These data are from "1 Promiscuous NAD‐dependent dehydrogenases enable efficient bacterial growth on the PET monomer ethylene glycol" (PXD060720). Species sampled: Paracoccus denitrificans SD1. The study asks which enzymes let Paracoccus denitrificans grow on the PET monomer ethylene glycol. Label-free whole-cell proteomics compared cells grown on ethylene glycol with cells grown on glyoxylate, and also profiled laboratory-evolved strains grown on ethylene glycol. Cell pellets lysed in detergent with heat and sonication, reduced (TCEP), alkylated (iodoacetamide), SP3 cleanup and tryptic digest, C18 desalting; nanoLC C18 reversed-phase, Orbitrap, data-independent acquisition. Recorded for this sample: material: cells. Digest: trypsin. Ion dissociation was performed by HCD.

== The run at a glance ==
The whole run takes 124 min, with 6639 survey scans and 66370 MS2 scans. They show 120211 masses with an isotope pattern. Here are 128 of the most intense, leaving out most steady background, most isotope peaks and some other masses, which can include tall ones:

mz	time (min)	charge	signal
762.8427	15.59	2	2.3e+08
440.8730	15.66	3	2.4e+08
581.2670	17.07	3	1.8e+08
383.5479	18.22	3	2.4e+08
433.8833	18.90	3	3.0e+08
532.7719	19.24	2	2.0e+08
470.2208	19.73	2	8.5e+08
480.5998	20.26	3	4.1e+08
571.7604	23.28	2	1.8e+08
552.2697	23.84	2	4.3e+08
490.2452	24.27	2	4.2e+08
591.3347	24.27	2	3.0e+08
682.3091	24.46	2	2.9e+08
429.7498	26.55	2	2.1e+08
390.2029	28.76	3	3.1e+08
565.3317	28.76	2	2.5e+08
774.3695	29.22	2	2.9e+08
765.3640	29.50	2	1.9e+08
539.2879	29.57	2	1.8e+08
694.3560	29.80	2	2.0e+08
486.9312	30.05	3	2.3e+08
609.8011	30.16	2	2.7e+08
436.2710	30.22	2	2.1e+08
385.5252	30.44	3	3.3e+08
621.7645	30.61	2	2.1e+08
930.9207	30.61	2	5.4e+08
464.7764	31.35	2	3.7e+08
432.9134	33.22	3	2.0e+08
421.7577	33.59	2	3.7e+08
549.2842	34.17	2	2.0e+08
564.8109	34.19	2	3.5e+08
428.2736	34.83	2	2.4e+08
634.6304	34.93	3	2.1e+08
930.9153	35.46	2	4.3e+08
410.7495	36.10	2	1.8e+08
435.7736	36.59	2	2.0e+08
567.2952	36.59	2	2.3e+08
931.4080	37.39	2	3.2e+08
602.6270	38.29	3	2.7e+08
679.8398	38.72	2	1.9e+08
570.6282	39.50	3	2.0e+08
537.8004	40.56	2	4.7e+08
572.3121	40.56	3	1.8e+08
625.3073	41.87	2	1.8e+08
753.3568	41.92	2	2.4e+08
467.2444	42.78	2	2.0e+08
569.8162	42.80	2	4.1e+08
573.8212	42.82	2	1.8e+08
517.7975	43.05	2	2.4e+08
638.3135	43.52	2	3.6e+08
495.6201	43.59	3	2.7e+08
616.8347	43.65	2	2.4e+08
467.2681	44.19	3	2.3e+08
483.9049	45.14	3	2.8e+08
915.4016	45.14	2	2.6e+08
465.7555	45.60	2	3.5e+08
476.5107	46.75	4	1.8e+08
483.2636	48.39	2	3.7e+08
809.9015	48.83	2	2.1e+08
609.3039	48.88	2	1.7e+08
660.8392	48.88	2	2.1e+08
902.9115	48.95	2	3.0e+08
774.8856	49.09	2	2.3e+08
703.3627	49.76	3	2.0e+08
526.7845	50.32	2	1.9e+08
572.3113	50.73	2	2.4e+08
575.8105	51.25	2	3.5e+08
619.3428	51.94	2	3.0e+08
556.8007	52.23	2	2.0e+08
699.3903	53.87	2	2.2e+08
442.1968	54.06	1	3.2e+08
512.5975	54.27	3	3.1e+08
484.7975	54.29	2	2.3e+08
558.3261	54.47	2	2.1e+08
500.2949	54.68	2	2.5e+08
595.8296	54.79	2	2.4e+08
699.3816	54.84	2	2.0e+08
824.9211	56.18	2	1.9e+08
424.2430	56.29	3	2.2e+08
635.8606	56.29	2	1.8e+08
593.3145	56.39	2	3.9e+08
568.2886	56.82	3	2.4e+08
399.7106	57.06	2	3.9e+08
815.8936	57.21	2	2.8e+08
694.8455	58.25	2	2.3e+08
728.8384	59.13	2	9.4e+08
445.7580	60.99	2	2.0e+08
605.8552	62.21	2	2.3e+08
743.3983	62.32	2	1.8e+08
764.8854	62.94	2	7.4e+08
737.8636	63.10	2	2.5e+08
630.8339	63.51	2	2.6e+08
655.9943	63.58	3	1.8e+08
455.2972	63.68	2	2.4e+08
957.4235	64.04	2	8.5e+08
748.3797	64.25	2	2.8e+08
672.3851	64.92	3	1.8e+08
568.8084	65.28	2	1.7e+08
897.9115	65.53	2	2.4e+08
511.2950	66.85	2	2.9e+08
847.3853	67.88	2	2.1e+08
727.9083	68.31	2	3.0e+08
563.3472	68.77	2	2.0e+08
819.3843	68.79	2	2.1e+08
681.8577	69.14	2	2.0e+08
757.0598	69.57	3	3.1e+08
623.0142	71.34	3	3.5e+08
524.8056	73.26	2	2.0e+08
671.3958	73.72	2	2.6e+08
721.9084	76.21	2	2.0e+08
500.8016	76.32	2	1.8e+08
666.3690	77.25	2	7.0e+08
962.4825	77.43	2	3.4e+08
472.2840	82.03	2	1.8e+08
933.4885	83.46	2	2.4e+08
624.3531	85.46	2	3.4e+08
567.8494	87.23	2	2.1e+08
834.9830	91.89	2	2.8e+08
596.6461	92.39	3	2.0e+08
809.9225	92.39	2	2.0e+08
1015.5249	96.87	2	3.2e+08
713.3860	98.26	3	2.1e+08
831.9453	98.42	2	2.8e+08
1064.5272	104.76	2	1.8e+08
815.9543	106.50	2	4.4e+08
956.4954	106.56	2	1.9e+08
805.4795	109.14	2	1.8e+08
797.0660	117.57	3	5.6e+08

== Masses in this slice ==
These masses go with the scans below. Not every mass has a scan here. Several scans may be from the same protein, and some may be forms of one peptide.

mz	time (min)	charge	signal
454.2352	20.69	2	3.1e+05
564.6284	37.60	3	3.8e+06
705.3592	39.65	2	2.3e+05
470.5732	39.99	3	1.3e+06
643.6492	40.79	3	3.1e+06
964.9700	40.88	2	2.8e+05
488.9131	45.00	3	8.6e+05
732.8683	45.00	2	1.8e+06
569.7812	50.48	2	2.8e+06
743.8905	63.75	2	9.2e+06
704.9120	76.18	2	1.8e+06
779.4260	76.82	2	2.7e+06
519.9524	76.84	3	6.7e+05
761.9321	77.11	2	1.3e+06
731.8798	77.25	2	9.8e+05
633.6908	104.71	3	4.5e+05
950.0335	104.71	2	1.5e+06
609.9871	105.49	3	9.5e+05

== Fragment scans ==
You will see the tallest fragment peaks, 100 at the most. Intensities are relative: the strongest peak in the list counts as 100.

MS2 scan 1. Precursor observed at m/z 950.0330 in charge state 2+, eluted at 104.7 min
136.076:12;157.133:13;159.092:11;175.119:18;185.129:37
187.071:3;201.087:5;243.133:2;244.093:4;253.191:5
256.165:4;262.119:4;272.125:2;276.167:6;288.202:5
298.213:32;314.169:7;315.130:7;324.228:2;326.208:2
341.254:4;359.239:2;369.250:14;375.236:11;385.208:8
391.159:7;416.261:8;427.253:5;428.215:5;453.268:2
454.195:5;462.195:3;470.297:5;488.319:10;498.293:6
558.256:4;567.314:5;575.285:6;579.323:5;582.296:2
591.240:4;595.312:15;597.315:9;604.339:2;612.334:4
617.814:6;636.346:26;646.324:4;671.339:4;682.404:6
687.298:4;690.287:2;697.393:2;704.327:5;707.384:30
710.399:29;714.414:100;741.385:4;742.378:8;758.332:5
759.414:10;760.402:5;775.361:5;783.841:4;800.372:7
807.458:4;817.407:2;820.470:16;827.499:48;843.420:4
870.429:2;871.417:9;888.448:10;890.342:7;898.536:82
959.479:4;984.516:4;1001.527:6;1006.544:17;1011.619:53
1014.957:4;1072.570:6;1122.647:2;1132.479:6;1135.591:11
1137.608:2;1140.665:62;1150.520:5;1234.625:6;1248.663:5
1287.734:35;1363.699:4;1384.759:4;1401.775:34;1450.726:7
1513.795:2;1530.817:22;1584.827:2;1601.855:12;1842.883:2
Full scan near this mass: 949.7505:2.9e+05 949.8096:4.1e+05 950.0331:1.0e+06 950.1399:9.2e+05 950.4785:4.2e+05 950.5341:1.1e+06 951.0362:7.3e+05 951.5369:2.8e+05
Candidates, best first: {"ALLAENFEIALPEIVTR": 0.99}
Protein: Dual-specificity RNA methyltransferase RlmN (rlmN, A1B4Z8)
Assignments: {"y1 +R": 175.119, "y2 +T": 276.167, "y3 +V": 375.236, "y4 +I": 488.319, "y6 +PE": 714.414, "y7 +L": 827.499, "y8 +A": 898.536, "y9 +I": 1011.619, "y10 +E": 1140.665, "y11 +F": 1287.734, "y12 +N": 1401.775, "y13 +E": 1530.817, "y14 +A": 1601.855, "b2 +AL": 185.129, "b3 +L": 298.213, "b4 +A": 369.250, "b5 +E": 498.293, "b6 +N": 612.334, "b8 +FE": 888.448, "b9 +I": 1001.527, "b10 +A": 1072.570, "y6-NH3": 697.393, "y10-H2O": 1122.647, "y12-NH3": 1384.759, "y13-NH3": 1513.795, "y14-NH3": 1584.827, "b6-NH3": 595.312, "b7-NH3": 742.378, "b8-H2O": 870.429, "b8-NH3": 871.417, "a2": 157.133, "a4": 341.254, "a5": 470.297, "AE internal": 201.087, "EI internal": 243.133, "EN internal": 244.093, "NF internal": 262.119, "LAE internal": 314.169, "AEN internal": 315.130, "ENF internal": 391.159, "LLAE internal": 427.253, "LAEN internal": 428.215, "LPEI internal": 453.268}

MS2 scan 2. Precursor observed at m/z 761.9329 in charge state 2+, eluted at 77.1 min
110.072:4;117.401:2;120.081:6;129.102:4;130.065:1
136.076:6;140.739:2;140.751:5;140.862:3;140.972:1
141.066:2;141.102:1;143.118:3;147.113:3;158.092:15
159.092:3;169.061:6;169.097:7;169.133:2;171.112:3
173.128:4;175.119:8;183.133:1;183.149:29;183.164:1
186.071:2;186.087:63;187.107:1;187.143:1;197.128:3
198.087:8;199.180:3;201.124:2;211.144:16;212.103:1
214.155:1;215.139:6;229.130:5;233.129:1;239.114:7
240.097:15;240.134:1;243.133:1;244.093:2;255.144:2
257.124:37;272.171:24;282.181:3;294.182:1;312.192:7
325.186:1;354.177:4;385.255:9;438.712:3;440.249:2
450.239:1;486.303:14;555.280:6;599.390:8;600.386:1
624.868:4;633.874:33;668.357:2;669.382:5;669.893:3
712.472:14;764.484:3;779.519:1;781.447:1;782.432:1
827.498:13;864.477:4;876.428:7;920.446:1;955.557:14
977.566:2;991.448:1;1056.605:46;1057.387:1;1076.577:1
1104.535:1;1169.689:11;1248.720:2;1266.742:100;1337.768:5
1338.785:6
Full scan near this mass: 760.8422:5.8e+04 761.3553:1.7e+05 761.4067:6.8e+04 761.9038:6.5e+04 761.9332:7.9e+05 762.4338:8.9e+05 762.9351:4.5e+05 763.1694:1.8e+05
Candidates, best first: {"NAAPITQDLLTIPR": 0.99}
Protein: Dual-specificity RNA methyltransferase RlmN (rlmN, A1B4Z8)
Assignments: {"y1 +R": 175.119, "y2 +P": 272.171, "y3 +I": 385.255, "y4 +T": 486.303, "y5 +L": 599.390, "y6 +L": 712.472, "y7 +D": 827.498, "y8 +Q": 955.557, "y9 +T": 1056.605, "y10 +I": 1169.689, "y11 +P": 1266.742, "y11++": 633.874, "y12 +A": 1337.768, "b2 +NA": 186.087, "b3 +A": 257.124, "b4 +P": 354.177, "y2-NH3": 255.144, "y11-H2O": 1248.720, "y11-H2O++": 624.868, "b2-NH3": 169.061, "b3-H2O": 239.114, "b3-NH3": 240.097, "b5-NH3": 450.239, "a2": 158.092, "a3": 229.130, "AP-CO internal": 141.102, "AP internal": 169.097, "PI-CO internal": 183.149, "IT-CO internal": 187.143, "IT-H2O internal": 197.128, "PI internal": 211.144, "IT internal": 215.139, "AAP internal": 240.134, "QD internal": 244.093, "API internal": 282.181, "PIT-H2O internal": 294.182, "PIT internal": 312.192, "PITQ internal": 440.249, "PITQD internal": 555.280, "PITQDL internal": 668.357}

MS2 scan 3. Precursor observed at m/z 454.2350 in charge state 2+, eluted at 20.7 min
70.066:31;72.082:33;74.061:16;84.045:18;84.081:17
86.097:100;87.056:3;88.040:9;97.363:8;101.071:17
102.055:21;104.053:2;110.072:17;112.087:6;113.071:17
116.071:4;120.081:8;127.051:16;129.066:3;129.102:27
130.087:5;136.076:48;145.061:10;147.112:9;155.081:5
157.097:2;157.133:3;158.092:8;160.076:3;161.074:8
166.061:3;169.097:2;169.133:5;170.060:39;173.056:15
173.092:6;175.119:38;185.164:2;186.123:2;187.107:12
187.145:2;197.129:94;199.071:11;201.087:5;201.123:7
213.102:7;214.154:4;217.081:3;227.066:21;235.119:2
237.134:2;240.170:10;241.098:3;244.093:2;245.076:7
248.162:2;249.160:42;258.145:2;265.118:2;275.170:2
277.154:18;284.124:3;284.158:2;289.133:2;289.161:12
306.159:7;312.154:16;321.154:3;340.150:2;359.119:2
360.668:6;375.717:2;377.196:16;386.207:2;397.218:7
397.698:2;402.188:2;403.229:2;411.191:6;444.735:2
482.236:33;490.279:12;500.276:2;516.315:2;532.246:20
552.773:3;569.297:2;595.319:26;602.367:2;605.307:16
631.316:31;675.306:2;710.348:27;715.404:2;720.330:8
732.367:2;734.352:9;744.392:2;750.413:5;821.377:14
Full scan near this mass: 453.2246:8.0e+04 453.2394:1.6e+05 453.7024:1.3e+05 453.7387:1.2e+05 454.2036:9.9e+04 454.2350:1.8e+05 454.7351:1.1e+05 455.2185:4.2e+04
Candidates, best first: {"YLVGADGGR": 0.95}
Protein: Monooxygenase, FAD-binding protein (Pden_3048, A1B6I5)
Assignments: {"y1 +R": 175.119, "y3 +GG": 289.161, "y6 +GAD": 532.246, "y7 +V": 631.316, "y8 +L": 744.392, "b2 +YL": 277.154, "y1-NH3": 158.092, "a2": 249.160, "GAD internal": 244.093, "V immonium": 72.082, "L/I immonium": 86.097, "D immonium": 88.040, "R-NH3 immonium": 112.087, "Y immonium": 136.076}
Probable co-eluting peptide: GDEDLAMR (2+), giving b2 173.056, y2 306.159, y3 377.196, y4 490.279, y5 605.307, y6 734.352

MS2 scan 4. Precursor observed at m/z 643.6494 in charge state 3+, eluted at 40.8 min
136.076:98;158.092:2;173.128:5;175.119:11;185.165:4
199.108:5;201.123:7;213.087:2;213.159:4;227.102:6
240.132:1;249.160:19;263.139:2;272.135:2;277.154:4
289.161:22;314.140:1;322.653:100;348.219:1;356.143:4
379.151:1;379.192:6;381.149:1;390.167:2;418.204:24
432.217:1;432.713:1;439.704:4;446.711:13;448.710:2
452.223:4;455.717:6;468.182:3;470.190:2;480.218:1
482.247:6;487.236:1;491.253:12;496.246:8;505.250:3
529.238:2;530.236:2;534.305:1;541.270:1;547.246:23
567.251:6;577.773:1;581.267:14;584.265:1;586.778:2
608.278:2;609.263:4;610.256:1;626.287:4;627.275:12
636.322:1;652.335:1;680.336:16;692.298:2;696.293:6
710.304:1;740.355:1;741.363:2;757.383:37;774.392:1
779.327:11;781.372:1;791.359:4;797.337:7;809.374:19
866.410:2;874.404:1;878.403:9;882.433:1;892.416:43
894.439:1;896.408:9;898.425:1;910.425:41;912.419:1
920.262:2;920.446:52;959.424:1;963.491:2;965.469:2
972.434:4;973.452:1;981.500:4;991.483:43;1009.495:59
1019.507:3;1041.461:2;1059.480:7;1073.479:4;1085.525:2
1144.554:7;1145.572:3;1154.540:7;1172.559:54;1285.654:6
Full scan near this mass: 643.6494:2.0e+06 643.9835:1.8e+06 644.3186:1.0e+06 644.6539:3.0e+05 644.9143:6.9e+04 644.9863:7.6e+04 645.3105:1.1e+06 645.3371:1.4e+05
Candidates, best first: {"ISGGHEVETVYIPEENR": 0.99}
Protein: Dual-specificity RNA methyltransferase RlmN (rlmN, A1B4Z8)
Assignments: {"y1 +R": 175.119, "y2 +N": 289.161, "y3 +E": 418.204, "y4 +E": 547.246, "y5++ +P": 322.653, "y6 +I": 757.383, "y6++": 379.192, "y7 +Y": 920.446, "y8 +V": 1019.507, "b2 +IS": 201.123, "b5 +GGH": 452.223, "b6 +E": 581.267, "b7 +V": 680.336, "b8 +E": 809.374, "b9 +T": 910.425, "b9++": 455.717, "b10 +V": 1009.495, "b10++": 505.250, "b11 +Y": 1172.559, "b11++": 586.778, "y1-NH3": 158.092, "y2-NH3": 272.135, "y4-H2O": 529.238, "y5-H2O": 626.287, "y5-NH3": 627.275, "y5-NH3++": 314.140, "y6-NH3": 740.355, "b3-H2O": 240.132, "b9-H2O": 892.416, "b9-H2O++": 446.711, "b10-H2O": 991.483, "b10-H2O++": 496.246, "b11-H2O": 1154.540, "b11-H2O++": 577.773, "a2": 173.128, "a9": 882.433, "a10": 981.500, "PE-CO internal": 199.108, "PE internal": 227.102, "YI-CO internal": 249.160, "VY internal": 263.139, "YI internal": 277.154, "PEE internal": 356.143, "GGHE internal": 381.149, "PEEN internal": 470.190, "Y immonium": 136.076}

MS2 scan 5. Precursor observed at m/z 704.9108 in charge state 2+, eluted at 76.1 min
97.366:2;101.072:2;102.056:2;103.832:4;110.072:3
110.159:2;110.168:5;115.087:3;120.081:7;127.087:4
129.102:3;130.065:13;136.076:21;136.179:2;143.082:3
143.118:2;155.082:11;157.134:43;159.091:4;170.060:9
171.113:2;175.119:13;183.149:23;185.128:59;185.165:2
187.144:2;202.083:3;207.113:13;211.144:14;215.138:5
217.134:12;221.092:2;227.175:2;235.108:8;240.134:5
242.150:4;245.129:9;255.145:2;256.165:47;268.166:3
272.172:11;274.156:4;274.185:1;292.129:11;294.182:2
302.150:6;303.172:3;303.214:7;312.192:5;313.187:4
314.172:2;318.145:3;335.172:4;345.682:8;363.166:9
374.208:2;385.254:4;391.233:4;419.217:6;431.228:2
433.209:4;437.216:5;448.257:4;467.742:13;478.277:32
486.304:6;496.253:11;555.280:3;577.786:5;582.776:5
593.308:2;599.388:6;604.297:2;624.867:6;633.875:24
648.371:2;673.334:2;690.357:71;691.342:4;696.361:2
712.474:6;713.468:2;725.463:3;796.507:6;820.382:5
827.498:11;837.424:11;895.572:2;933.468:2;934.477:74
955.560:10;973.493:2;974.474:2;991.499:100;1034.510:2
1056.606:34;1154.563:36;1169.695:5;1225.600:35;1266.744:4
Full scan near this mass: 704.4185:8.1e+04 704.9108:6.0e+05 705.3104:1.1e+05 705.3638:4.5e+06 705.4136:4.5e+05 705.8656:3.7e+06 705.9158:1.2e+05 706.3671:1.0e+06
Against scan 2, the neutral mass is about 114.04 Da lighter. Recurring here: scan 2's y5, y6, y7, y8, y9, y10, y11 and y11++. Moved by the same mass: scan 2's b3 to 143.082 (b2 here), b4 to 240.134 (b3 here).
Candidates, best first: {"AAPITQDLLTIPR": 0.99}
Protein: Dual-specificity RNA methyltransferase RlmN (rlmN, A1B4Z8)
Assignments: {"y1 +R": 175.119, "y2 +P": 272.172, "y3 +I": 385.254, "y4 +T": 486.304, "y5 +L": 599.388, "y6 +L": 712.474, "y7 +D": 827.498, "y8 +Q": 955.560, "y9 +T": 1056.606, "y10 +I": 1169.695, "y11 +P": 1266.744, "y11++": 633.875, "b2 +AA": 143.082, "b3 +P": 240.134, "y2-NH3": 255.145, "y11-H2O++": 624.867, "a2": 115.087, "Q immonium": 101.072}

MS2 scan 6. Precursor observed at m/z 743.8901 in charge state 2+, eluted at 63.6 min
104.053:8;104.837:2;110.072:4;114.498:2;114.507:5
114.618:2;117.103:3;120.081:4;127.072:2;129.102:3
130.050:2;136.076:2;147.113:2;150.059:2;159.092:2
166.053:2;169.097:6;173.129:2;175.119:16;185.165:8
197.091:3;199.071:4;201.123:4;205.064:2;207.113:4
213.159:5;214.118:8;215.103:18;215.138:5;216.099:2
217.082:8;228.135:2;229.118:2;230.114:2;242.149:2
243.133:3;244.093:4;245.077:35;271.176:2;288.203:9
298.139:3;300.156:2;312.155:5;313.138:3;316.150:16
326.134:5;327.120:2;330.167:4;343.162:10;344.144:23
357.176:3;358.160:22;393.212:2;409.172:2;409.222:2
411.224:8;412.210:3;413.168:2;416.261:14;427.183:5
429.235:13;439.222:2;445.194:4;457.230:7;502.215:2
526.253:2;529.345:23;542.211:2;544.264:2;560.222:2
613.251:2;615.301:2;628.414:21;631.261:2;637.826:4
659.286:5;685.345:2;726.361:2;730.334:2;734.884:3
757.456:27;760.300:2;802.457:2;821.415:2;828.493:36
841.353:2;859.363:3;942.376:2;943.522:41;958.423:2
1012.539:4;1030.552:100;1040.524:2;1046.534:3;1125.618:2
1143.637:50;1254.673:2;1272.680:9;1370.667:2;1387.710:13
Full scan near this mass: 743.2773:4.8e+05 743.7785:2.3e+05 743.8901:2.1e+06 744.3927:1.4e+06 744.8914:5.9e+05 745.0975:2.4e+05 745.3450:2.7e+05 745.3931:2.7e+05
Candidates, best first: {"[Acetyl]-SDVINAAVTALNEK": 0.30}
Protein: SCP2 sterol-binding domain-containing protein (DI616_05430, A0A533IB60), if the peptide is right
Assignments: {"y1 +K": 147.113, "y10": 1030.552, "y11 +I": 1143.637, "b1 +[Acetyl]-S": 130.050, "b2 +D": 245.077, "b3 +V": 344.144, "b4 +I": 457.230, "y1-H2O": 129.102, "y10-H2O": 1012.539, "y11-H2O": 1125.618, "b3-H2O": 326.134, "b4-H2O": 439.222, "a2": 217.082, "a3": 316.150, "a4": 429.235, "parent-H2O++": 734.884, "AAV internal": 242.149, "LNE internal": 357.176}

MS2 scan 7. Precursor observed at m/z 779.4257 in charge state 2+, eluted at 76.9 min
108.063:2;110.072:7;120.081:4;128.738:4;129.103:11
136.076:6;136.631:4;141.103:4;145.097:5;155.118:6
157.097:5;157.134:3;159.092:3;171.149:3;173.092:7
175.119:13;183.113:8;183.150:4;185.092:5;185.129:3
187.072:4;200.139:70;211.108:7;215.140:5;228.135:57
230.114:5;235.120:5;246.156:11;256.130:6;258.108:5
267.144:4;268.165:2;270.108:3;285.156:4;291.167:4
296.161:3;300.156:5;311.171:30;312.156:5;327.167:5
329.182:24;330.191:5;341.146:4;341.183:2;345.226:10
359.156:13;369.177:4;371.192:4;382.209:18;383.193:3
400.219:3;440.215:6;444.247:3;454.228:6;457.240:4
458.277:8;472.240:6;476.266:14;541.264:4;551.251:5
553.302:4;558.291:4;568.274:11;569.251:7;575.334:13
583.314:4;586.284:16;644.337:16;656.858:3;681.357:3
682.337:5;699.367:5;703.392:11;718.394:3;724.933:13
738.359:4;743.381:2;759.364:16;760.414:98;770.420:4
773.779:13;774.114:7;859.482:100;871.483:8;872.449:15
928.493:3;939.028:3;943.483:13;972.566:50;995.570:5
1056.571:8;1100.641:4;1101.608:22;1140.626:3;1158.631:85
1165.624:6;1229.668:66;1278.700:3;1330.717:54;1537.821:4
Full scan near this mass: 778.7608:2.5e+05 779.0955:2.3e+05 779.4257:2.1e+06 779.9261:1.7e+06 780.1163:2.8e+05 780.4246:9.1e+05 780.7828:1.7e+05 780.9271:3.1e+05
Candidates, best first: {"NLTAGEIVGQVMVAR": 0.99}
Protein: Dual-specificity RNA methyltransferase RlmN (rlmN, A1B4Z8)
Assignments: {"y1 +R": 175.119, "y2 +A": 246.156, "y3 +V": 345.226, "y4 +M": 476.266, "y5 +V": 575.334, "y6 +Q": 703.392, "y7 +G": 760.414, "y8 +V": 859.482, "y9 +I": 972.566, "y10 +E": 1101.608, "y11 +G": 1158.631, "y12 +A": 1229.668, "y13 +T": 1330.717, "b2 +NL": 228.135, "b3 +T": 329.182, "b4 +A": 400.219, "b5 +G": 457.240, "b6 +E": 586.284, "b7 +I": 699.367, "y7-NH3": 743.381, "y11-H2O": 1140.626, "y13-H2O++": 656.858, "b2-NH3": 211.108, "b3-H2O": 311.171, "b3-NH3": 312.156, "b4-H2O": 382.209, "b4-NH3": 383.193, "b5-NH3": 440.215, "b6-H2O": 568.274, "b6-NH3": 569.251, "b7-H2O": 681.357, "b7-NH3": 682.337, "a2": 200.139, "a6": 558.291, "parent-H2O++": 770.420, "VG-CO internal": 129.103, "TA-CO internal": 145.097, "VG internal": 157.097, "TA internal": 173.092, "GE internal": 187.072, "LT internal": 215.140, "TAG internal": 230.114, "AGE internal": 258.108, "VGQ internal": 285.156, "GEI internal": 300.156, "TAGE internal": 359.156, "AGEI internal": 371.192}
Probable co-eluting peptide: SPAATAGLKPGDVILAIDGEPVSR (3+), giving b2 185.092, b3 256.130, b4 327.167, y6 644.337, y7 759.364, y8 872.449, y9 943.483, y10 1056.571, b13 1165.624, b14 1278.700, y15 1537.821

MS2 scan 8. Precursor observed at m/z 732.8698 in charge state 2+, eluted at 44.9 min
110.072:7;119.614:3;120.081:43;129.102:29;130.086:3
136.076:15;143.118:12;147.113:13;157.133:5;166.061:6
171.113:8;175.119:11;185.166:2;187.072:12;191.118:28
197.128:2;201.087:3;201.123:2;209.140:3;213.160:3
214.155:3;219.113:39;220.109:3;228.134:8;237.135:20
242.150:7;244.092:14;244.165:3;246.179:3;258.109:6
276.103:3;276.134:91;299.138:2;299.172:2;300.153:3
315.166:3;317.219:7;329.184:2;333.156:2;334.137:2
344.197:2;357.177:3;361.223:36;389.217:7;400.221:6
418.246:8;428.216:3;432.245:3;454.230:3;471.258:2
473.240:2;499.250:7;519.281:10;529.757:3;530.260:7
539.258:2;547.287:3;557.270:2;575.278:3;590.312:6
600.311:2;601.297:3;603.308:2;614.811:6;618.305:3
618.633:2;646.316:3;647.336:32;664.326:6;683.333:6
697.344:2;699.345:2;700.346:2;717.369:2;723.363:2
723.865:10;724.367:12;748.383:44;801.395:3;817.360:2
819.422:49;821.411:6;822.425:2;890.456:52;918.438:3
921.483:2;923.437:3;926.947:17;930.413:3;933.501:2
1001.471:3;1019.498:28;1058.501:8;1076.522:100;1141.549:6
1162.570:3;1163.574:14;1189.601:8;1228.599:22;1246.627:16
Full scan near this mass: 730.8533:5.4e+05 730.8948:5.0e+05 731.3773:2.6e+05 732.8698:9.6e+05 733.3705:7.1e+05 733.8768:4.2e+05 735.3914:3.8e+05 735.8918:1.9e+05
Candidates, best first: {"FAGLGEAATGASDAVK": 0.99}
Protein: Cytochrome c, class II (Pden_2544, A1B537)
Assignments: {"y1 +K": 147.113, "y2 +V": 246.179, "y3 +A": 317.219, "y4 +D": 432.245, "y5 +S": 519.281, "y6 +A": 590.312, "y7 +G": 647.336, "y8 +T": 748.383, "y9 +A": 819.422, "y10 +A": 890.456, "y11 +E": 1019.498, "y12 +G": 1076.522, "y13 +L": 1189.601, "y14 +G": 1246.627, "b2 +FA": 219.113, "b3 +G": 276.134, "b4 +L": 389.217, "b6 +GE": 575.278, "b7 +A": 646.316, "y1-H2O": 129.102, "y1-NH3": 130.086, "y12-H2O": 1058.501, "y12-H2O++": 529.757, "y14-H2O++": 614.811, "b6-H2O": 557.270, "b8-H2O": 699.345, "a2": 191.118, "a4": 361.223, "a6": 547.287, "parent-H2O++": 723.865, "GL-CO internal": 143.118, "GL internal": 171.113, "GE internal": 187.072, "EA internal": 201.087, "GLG internal": 228.134, "AGL internal": 242.150, "GEA internal": 258.109, "AGLG internal": 299.172, "LGE internal": 300.153, "GLGE internal": 357.177, "F immonium": 120.081, "parent-H2O++ 13C": 724.367}

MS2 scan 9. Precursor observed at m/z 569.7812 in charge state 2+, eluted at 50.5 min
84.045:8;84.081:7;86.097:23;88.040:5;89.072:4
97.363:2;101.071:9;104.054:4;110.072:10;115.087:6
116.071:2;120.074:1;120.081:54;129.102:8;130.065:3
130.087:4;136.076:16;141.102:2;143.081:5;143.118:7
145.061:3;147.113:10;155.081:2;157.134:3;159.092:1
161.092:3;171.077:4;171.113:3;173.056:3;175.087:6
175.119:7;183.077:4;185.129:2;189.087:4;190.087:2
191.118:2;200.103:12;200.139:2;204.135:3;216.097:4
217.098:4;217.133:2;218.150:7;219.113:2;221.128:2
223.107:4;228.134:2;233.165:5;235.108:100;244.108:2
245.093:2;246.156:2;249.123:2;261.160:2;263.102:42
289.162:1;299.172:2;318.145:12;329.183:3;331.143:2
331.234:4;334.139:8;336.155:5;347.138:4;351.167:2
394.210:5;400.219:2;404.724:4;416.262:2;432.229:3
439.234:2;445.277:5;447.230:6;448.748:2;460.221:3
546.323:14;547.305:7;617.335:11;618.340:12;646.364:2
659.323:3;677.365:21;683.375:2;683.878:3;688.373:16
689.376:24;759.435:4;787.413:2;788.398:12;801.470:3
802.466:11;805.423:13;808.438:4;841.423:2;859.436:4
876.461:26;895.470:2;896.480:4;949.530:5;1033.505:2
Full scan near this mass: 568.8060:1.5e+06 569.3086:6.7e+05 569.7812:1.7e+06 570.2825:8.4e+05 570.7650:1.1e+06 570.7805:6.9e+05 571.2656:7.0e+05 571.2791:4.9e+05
Candidates, best first: {"DFAQMTNLAK": 0.99}
Protein: Dual-specificity RNA methyltransferase RlmN (rlmN, A1B4Z8)
Assignments: {"y1 +K": 147.113, "y2 +A": 218.150, "y3 +L": 331.234, "y4 +N": 445.277, "y5 +T": 546.323, "y6 +M": 677.365, "y7 +Q": 805.423, "y8 +A": 876.461, "b2 +DF": 263.102, "b3 +A": 334.139, "y1-H2O": 129.102, "y1-NH3": 130.087, "y2-H2O": 200.139, "y7-H2O": 787.413, "y7-NH3": 788.398, "y7-H2O++": 394.210, "y8-NH3": 859.436, "b2-H2O": 245.093, "a1": 88.040, "a2": 235.108, "LA-CO internal": 157.134, "LA internal": 185.129, "FA-CO internal": 191.118, "AQ internal": 200.103, "TN internal": 216.097, "FA internal": 219.113, "NL internal": 228.134, "NLA internal": 299.172, "TNL internal": 329.183, "AQM internal": 331.143, "MTN internal": 347.138, "TNLA internal": 400.219, "MTNL internal": 460.221, "Q-NH3 immonium": 84.045, "K-NH3 immonium": 84.081, "L/I immonium": 86.097, "Q immonium": 101.071, "M immonium": 104.054, "F immonium": 120.081}

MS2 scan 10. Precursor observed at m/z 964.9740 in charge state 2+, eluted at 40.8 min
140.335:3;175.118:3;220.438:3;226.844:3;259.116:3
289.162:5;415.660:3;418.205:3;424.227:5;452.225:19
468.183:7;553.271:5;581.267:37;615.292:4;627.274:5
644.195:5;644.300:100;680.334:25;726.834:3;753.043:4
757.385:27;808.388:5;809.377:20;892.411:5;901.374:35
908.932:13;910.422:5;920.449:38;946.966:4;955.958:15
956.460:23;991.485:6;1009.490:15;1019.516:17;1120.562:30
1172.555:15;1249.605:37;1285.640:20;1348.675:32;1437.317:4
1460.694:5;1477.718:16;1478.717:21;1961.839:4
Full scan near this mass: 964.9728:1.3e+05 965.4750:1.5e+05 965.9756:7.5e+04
The same neutral mass as scan 4, in a different charge state and at about the same time. Recurring here: that scan's b10, b11, y1, y2, y3, y6, y7 and y8.
Candidates, best first: {"ISGGHEVETVYIPEENR": 0.99}
Protein: Dual-specificity RNA methyltransferase RlmN (rlmN, A1B4Z8)
Assignments: {"y1 +R": 175.118, "y2 +N": 289.162, "y3 +E": 418.205, "y5 +PE": 644.300, "y6 +I": 757.385, "y7 +Y": 920.449, "y8 +V": 1019.516, "y9 +T": 1120.562, "y10 +E": 1249.605, "y11 +V": 1348.675, "y12 +E": 1477.718, "b5": 452.225, "b6 +E": 581.267, "b7 +V": 680.334, "b8 +E": 809.377, "b9 +T": 910.422, "b10 +V": 1009.490, "b11 +Y": 1172.555, "b12 +I": 1285.640, "y5-NH3": 627.274, "y12-NH3": 1460.694, "b9-H2O": 892.411, "b10-H2O": 991.485, "a5": 424.227, "a6": 553.271, "parent-H2O++": 955.958, "parent-NH3++": 956.460, "y12 13C": 1478.717}

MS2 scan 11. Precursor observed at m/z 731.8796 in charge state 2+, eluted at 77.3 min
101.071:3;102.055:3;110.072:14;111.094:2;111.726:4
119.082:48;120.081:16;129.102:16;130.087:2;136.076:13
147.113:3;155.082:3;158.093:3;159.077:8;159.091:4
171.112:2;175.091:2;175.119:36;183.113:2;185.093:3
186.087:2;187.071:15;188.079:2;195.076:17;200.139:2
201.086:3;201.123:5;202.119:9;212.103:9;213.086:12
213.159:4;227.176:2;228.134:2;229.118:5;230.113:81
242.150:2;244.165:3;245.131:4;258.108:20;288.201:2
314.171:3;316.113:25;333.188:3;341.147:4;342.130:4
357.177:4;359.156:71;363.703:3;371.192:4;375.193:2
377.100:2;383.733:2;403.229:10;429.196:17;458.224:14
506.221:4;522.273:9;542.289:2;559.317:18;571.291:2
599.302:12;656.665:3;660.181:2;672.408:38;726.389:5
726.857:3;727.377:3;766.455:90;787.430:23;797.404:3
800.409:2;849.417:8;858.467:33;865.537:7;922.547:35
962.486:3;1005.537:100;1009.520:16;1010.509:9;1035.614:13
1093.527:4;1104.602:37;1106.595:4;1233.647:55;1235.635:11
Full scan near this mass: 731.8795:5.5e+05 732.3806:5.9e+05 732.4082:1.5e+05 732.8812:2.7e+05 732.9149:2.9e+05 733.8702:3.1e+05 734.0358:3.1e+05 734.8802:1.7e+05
Candidates, best first: {"TQEVFADLGVLDR": 0.99}
Protein: Monooxygenase, FAD-binding protein (Pden_3048, A1B6I5)
Assignments: {"y1 +R": 175.119, "y3 +LD": 403.229, "y5 +GV": 559.317, "y6 +L": 672.408, "y7 +D": 787.430, "y8 +A": 858.467, "y9 +F": 1005.537, "y10 +V": 1104.602, "y11 +E": 1233.647, "b2 +TQ": 230.113, "b3 +E": 359.156, "b4 +V": 458.224, "y1-NH3": 158.093, "y5-NH3": 542.289, "b2-H2O": 212.103, "b2-NH3": 213.086, "b3-H2O": 341.147, "b3-NH3": 342.130, "a2": 202.119, "AD-CO internal": 159.077, "LG internal": 171.112, "AD internal": 187.071, "EV-CO internal": 201.123, "VL internal": 213.159, "EV internal": 229.118, "QE internal": 258.108, "QEV internal": 357.177, "Q immonium": 101.071, "E immonium": 102.055, "F immonium": 120.081}

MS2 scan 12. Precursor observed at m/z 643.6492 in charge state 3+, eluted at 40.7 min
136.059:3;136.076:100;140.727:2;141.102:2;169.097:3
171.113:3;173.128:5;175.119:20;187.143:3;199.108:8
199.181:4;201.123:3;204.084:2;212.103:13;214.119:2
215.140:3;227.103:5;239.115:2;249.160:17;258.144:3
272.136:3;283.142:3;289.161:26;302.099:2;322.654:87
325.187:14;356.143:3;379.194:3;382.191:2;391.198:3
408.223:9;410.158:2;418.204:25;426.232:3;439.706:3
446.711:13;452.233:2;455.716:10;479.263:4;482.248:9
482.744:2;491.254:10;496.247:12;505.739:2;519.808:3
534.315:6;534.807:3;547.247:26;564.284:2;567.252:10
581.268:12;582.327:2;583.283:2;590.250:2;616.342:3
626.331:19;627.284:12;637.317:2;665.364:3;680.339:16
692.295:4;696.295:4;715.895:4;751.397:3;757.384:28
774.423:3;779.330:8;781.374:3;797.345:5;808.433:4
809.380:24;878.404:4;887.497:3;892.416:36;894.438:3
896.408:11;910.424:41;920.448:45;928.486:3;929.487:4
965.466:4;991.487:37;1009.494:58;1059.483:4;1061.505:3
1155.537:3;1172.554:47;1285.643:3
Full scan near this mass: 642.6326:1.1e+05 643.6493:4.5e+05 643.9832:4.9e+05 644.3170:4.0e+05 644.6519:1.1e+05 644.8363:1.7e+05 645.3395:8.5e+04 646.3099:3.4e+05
Same precursor as scan 4 and at about the same time. Shared peaks include scan 4's y1, y2, y3, y4, y5++, y6, y6++ and y7.
Candidates, best first: {"ISGGHEVETVYIPEENR": 0.99}
Protein: Dual-specificity RNA methyltransferase RlmN (rlmN, A1B4Z8)
Assignments: {"y1 +R": 175.119, "y2 +N": 289.161, "y3 +E": 418.204, "y4 +E": 547.247, "y5++ +P": 322.654, "y6 +I": 757.384, "y6++": 379.194, "y7 +Y": 920.448, "b2 +IS": 201.123, "b3 +G": 258.144, "b5 +GH": 452.233, "b6 +E": 581.268, "b7 +V": 680.339, "b8 +E": 809.380, "b9 +T": 910.424, "b9++": 455.716, "b10 +V": 1009.494, "b11 +Y": 1172.554, "b12 +I": 1285.643, "y2-NH3": 272.136, "b9-H2O": 892.416, "b9-H2O++": 446.711, "b10-H2O": 991.487, "b10-H2O++": 496.247, "a2": 173.128, "PE-CO internal": 199.108, "PE internal": 227.103, "PEE internal": 356.143, "Y immonium": 136.076}

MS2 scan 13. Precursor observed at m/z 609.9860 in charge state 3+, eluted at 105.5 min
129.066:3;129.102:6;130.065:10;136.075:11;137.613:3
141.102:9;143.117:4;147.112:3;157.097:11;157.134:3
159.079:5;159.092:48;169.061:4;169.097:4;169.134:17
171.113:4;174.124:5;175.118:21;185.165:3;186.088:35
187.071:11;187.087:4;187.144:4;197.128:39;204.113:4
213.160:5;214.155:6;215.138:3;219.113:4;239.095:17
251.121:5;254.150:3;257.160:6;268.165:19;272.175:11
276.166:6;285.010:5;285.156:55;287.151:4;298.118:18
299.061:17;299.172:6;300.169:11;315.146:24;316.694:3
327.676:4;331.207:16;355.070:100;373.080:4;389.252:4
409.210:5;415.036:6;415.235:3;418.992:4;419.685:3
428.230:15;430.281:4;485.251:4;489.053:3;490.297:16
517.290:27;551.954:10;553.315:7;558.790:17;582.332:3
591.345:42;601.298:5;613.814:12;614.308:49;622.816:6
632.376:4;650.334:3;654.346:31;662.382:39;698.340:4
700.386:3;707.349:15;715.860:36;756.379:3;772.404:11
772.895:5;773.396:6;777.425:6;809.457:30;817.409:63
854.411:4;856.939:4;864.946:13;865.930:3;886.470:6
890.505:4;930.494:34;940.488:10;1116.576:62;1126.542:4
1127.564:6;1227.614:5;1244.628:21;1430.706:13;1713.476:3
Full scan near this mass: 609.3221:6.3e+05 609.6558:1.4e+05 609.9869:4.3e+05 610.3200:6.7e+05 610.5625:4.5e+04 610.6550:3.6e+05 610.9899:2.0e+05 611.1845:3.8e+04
Candidates, best first: {"VGQIWQWIYHWGVR": 0.99}
Protein: Dual-specificity RNA methyltransferase RlmN (rlmN, A1B4Z8)
Assignments: {"y1 +R": 175.118, "y3 +GV": 331.207, "y4 +W": 517.290, "y5 +H": 654.346, "y5++": 327.676, "y6 +Y": 817.409, "y6++": 409.210, "y7 +I": 930.494, "y8 +W": 1116.576, "y8++": 558.790, "y9 +Q": 1244.628, "y9++": 622.816, "y10 +W": 1430.706, "y10++": 715.860, "y11++ +I": 772.404, "y13++ +GQ": 864.946, "b2 +VG": 157.097, "b3 +Q": 285.156, "y9-NH3": 1227.614, "y9-NH3++": 614.308, "y10-NH3++": 707.349, "a2": 129.102, "a3": 257.160, "GQ internal": 186.088, "IW-CO internal": 272.175, "WQ-CO internal": 287.151, "GQI internal": 299.172, "IW internal": 300.169, "WQ internal": 315.146, "QIW internal": 428.230, "GQIW internal": 485.251, "Y immonium": 136.075, "W immonium": 159.092}

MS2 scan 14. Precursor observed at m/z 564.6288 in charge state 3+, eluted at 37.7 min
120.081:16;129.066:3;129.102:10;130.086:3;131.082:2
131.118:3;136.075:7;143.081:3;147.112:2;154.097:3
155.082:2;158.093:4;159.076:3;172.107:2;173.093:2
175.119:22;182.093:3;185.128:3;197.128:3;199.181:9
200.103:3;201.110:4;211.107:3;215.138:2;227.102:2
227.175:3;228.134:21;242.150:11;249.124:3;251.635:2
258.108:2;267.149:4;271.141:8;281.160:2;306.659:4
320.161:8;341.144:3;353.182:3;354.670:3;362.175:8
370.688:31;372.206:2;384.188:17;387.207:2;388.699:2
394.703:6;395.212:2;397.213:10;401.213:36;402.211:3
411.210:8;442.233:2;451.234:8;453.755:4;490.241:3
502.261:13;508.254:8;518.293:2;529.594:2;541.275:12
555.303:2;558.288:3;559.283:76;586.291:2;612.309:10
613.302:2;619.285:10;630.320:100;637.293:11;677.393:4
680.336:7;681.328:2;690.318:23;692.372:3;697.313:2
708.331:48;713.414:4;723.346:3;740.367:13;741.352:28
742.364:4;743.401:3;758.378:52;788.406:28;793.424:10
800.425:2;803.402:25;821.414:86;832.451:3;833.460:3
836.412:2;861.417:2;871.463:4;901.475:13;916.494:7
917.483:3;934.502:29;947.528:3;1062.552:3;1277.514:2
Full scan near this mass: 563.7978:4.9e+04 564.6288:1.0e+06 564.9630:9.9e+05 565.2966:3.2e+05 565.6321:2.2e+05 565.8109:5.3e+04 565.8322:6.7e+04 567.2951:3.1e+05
Candidates, best first: {"EQLHEALIQAGTPER": 0.99}
Protein: Dual-specificity RNA methyltransferase RlmN (rlmN, A1B4Z8)
Assignments: {"y1 +R": 175.119, "y3 +PE": 401.213, "y3++": 201.110, "y4 +T": 502.261, "y4++": 251.635, "y5 +G": 559.283, "y6 +A": 630.320, "y7 +Q": 758.378, "y8 +I": 871.463, "b2 +EQ": 258.108, "b4 +LH": 508.254, "b5 +E": 637.293, "b6 +A": 708.331, "b6++": 354.670, "b7 +L": 821.414, "b7++": 411.210, "b8 +I": 934.502, "b9 +Q": 1062.552, "y1-NH3": 158.093, "y3-NH3": 384.188, "y5-H2O": 541.275, "y5-H2O++": 271.141, "y6-H2O": 612.309, "y6-H2O++": 306.659, "y7-H2O": 740.367, "y7-NH3": 741.352, "y7-H2O++": 370.688, "b3-H2O": 353.182, "b4-H2O": 490.241, "b5-H2O": 619.285, "b6-H2O": 690.318, "b7-H2O": 803.402, "b8-H2O": 916.494, "a6": 680.336, "a7": 793.424, "AG internal": 129.066, "GT-CO internal": 131.082, "GT internal": 159.076, "QA-CO internal": 172.107, "AL internal": 185.128, "LI-CO internal": 199.181, "QA internal": 200.103, "PE internal": 227.102, "LI internal": 227.175, "QL internal": 242.150}

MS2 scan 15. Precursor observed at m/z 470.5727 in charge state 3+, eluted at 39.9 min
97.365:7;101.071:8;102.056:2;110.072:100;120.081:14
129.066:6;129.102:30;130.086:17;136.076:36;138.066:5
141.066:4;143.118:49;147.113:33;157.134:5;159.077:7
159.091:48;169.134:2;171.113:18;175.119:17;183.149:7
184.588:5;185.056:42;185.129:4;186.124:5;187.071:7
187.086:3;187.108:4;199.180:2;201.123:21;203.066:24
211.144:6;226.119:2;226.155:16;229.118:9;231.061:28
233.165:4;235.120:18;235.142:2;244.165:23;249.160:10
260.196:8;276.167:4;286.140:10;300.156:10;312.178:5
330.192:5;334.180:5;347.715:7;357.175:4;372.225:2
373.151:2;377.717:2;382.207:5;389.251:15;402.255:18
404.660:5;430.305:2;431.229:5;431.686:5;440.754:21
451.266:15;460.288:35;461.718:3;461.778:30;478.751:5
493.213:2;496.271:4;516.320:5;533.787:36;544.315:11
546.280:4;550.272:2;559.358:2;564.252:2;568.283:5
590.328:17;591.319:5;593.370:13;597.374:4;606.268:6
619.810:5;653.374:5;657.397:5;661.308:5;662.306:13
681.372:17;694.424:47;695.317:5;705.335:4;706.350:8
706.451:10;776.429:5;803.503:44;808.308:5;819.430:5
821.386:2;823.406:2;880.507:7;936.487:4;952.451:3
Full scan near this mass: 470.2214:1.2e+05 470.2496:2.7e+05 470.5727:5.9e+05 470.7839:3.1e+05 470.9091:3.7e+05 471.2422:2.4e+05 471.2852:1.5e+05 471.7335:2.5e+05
Candidates, best first: {"DDLGEWPKPGAPK": 0.99}
Protein: Dual-specificity RNA methyltransferase RlmN (rlmN, A1B4Z8)
Assignments: {"y1 +K": 147.113, "y2 +P": 244.165, "y4 +GA": 372.225, "y5++ +P": 235.142, "y6 +K": 597.374, "y7 +P": 694.424, "y7++": 347.715, "y8 +W": 880.507, "y8++": 440.754, "y10++ +GE": 533.787, "y11++ +L": 590.328, "b2 +DD": 231.061, "y1-H2O": 129.102, "y1-NH3": 130.086, "y2-H2O": 226.155, "y9-H2O++": 496.271, "a2": 203.066, "PGA internal": 226.119, "DLG internal": 286.140, "LGE internal": 300.156, "GEW internal": 373.151, "PKPGA internal": 451.266, "E immonium": 102.056, "W immonium": 159.091}
Probable co-eluting peptide: HPLYGLIK (2+), giving b2 235.120, y2 260.196, y4 430.305, y5 593.370, b6 681.372, y6 706.451, y7 803.503

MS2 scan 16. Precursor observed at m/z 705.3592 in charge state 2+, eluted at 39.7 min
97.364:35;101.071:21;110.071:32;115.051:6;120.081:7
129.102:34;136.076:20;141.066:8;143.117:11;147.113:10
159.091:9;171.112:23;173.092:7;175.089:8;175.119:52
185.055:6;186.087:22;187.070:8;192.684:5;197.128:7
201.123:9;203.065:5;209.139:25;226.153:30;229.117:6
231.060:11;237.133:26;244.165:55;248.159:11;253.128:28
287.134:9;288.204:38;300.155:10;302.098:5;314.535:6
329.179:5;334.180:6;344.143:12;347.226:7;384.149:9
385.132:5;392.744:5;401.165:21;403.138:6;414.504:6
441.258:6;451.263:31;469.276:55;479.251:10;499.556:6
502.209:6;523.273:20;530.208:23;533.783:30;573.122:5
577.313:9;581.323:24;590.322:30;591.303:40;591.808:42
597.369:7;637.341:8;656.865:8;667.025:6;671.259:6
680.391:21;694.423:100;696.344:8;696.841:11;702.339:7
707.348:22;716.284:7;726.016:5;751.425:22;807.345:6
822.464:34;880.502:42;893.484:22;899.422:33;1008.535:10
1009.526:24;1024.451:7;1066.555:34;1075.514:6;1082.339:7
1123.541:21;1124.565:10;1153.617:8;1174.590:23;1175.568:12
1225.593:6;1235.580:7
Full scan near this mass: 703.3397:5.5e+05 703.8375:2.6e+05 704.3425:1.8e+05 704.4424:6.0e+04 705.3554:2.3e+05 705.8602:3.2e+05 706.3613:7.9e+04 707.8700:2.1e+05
Same neutral mass as scan 15, in a different charge state and at about the same time. Shared peaks include scan 15's b2, y1, y2, y6, y7, y8, y10++ and y11++.
Candidates, best first: {"DDLGEWPKPGAPK": 0.99}
Protein: Dual-specificity RNA methyltransferase RlmN (rlmN, A1B4Z8)
Assignments: {"y1 +K": 147.113, "y2 +P": 244.165, "y5 +PGA": 469.276, "y6 +K": 597.369, "y7 +P": 694.423, "y8 +W": 880.502, "y10 +GE": 1066.555, "y10++": 533.783, "y11++ +L": 590.322, "b2 +DD": 231.060, "b3 +L": 344.143, "b4 +G": 401.165, "b5 +E": 530.208, "b6 +W": 716.284, "y1-H2O": 129.102, "y2-H2O": 226.153, "y11-H2O++": 581.323, "a2": 203.065, "a5": 502.209, "parent-H2O++": 696.344, "parent-NH3++": 696.841, "LGE internal": 300.155, "PKPGA internal": 451.263, "W immonium": 159.091}

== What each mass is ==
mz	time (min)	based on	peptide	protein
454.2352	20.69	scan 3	YLVGADGGR	Monooxygenase, FAD-binding protein (A1B6I5)
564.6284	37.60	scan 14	EQLHEALIQAGTPER	rlmN
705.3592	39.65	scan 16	DDLGEWPKPGAPK	rlmN
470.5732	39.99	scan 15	DDLGEWPKPGAPK	rlmN
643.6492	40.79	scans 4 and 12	ISGGHEVETVYIPEENR	rlmN
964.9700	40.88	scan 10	ISGGHEVETVYIPEENR	rlmN
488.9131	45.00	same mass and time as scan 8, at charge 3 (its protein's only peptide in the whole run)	FAGLGEAATGASDAVK	Cytochrome c, class II (A1B537) (rests on one peptide)
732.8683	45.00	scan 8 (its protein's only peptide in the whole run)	FAGLGEAATGASDAVK	Cytochrome c, class II (A1B537) (rests on one peptide)
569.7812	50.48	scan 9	DFAQMTNLAK	rlmN
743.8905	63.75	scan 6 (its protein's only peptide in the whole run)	[Acetyl]-SDVINAAVTALNEK (only a guess)	SCP2 sterol-binding domain-containing protein (A0A533IB60), if the peptide is right (rests on one peptide)
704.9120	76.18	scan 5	AAPITQDLLTIPR	rlmN
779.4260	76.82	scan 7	NLTAGEIVGQVMVAR	rlmN
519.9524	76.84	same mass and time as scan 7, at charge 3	NLTAGEIVGQVMVAR	rlmN
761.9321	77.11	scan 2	NAAPITQDLLTIPR	rlmN
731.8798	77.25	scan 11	TQEVFADLGVLDR	Monooxygenase, FAD-binding protein (A1B6I5)
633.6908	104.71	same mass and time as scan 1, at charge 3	ALLAENFEIALPEIVTR	rlmN
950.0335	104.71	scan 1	ALLAENFEIALPEIVTR	rlmN
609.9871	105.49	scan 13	VGQIWQWIYHWGVR	rlmN

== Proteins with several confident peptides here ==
- Scans 1, 2, 4, 5, 7, 9, 10, 12, 13, 14, 15 and 16: 9 peptides of Dual-specificity RNA methyltransferase RlmN (rlmN, A1B4Z8). These scans cover residues 2-15, 31-45, 51-74, 78-94, 108-124 and 152-179 of its 391 residues.
- Scans 3 and 11: 2 peptides of Monooxygenase, FAD-binding protein (Pden_3048, A1B6I5). These scans cover residues 54-66 and 162-170 of its 506 residues.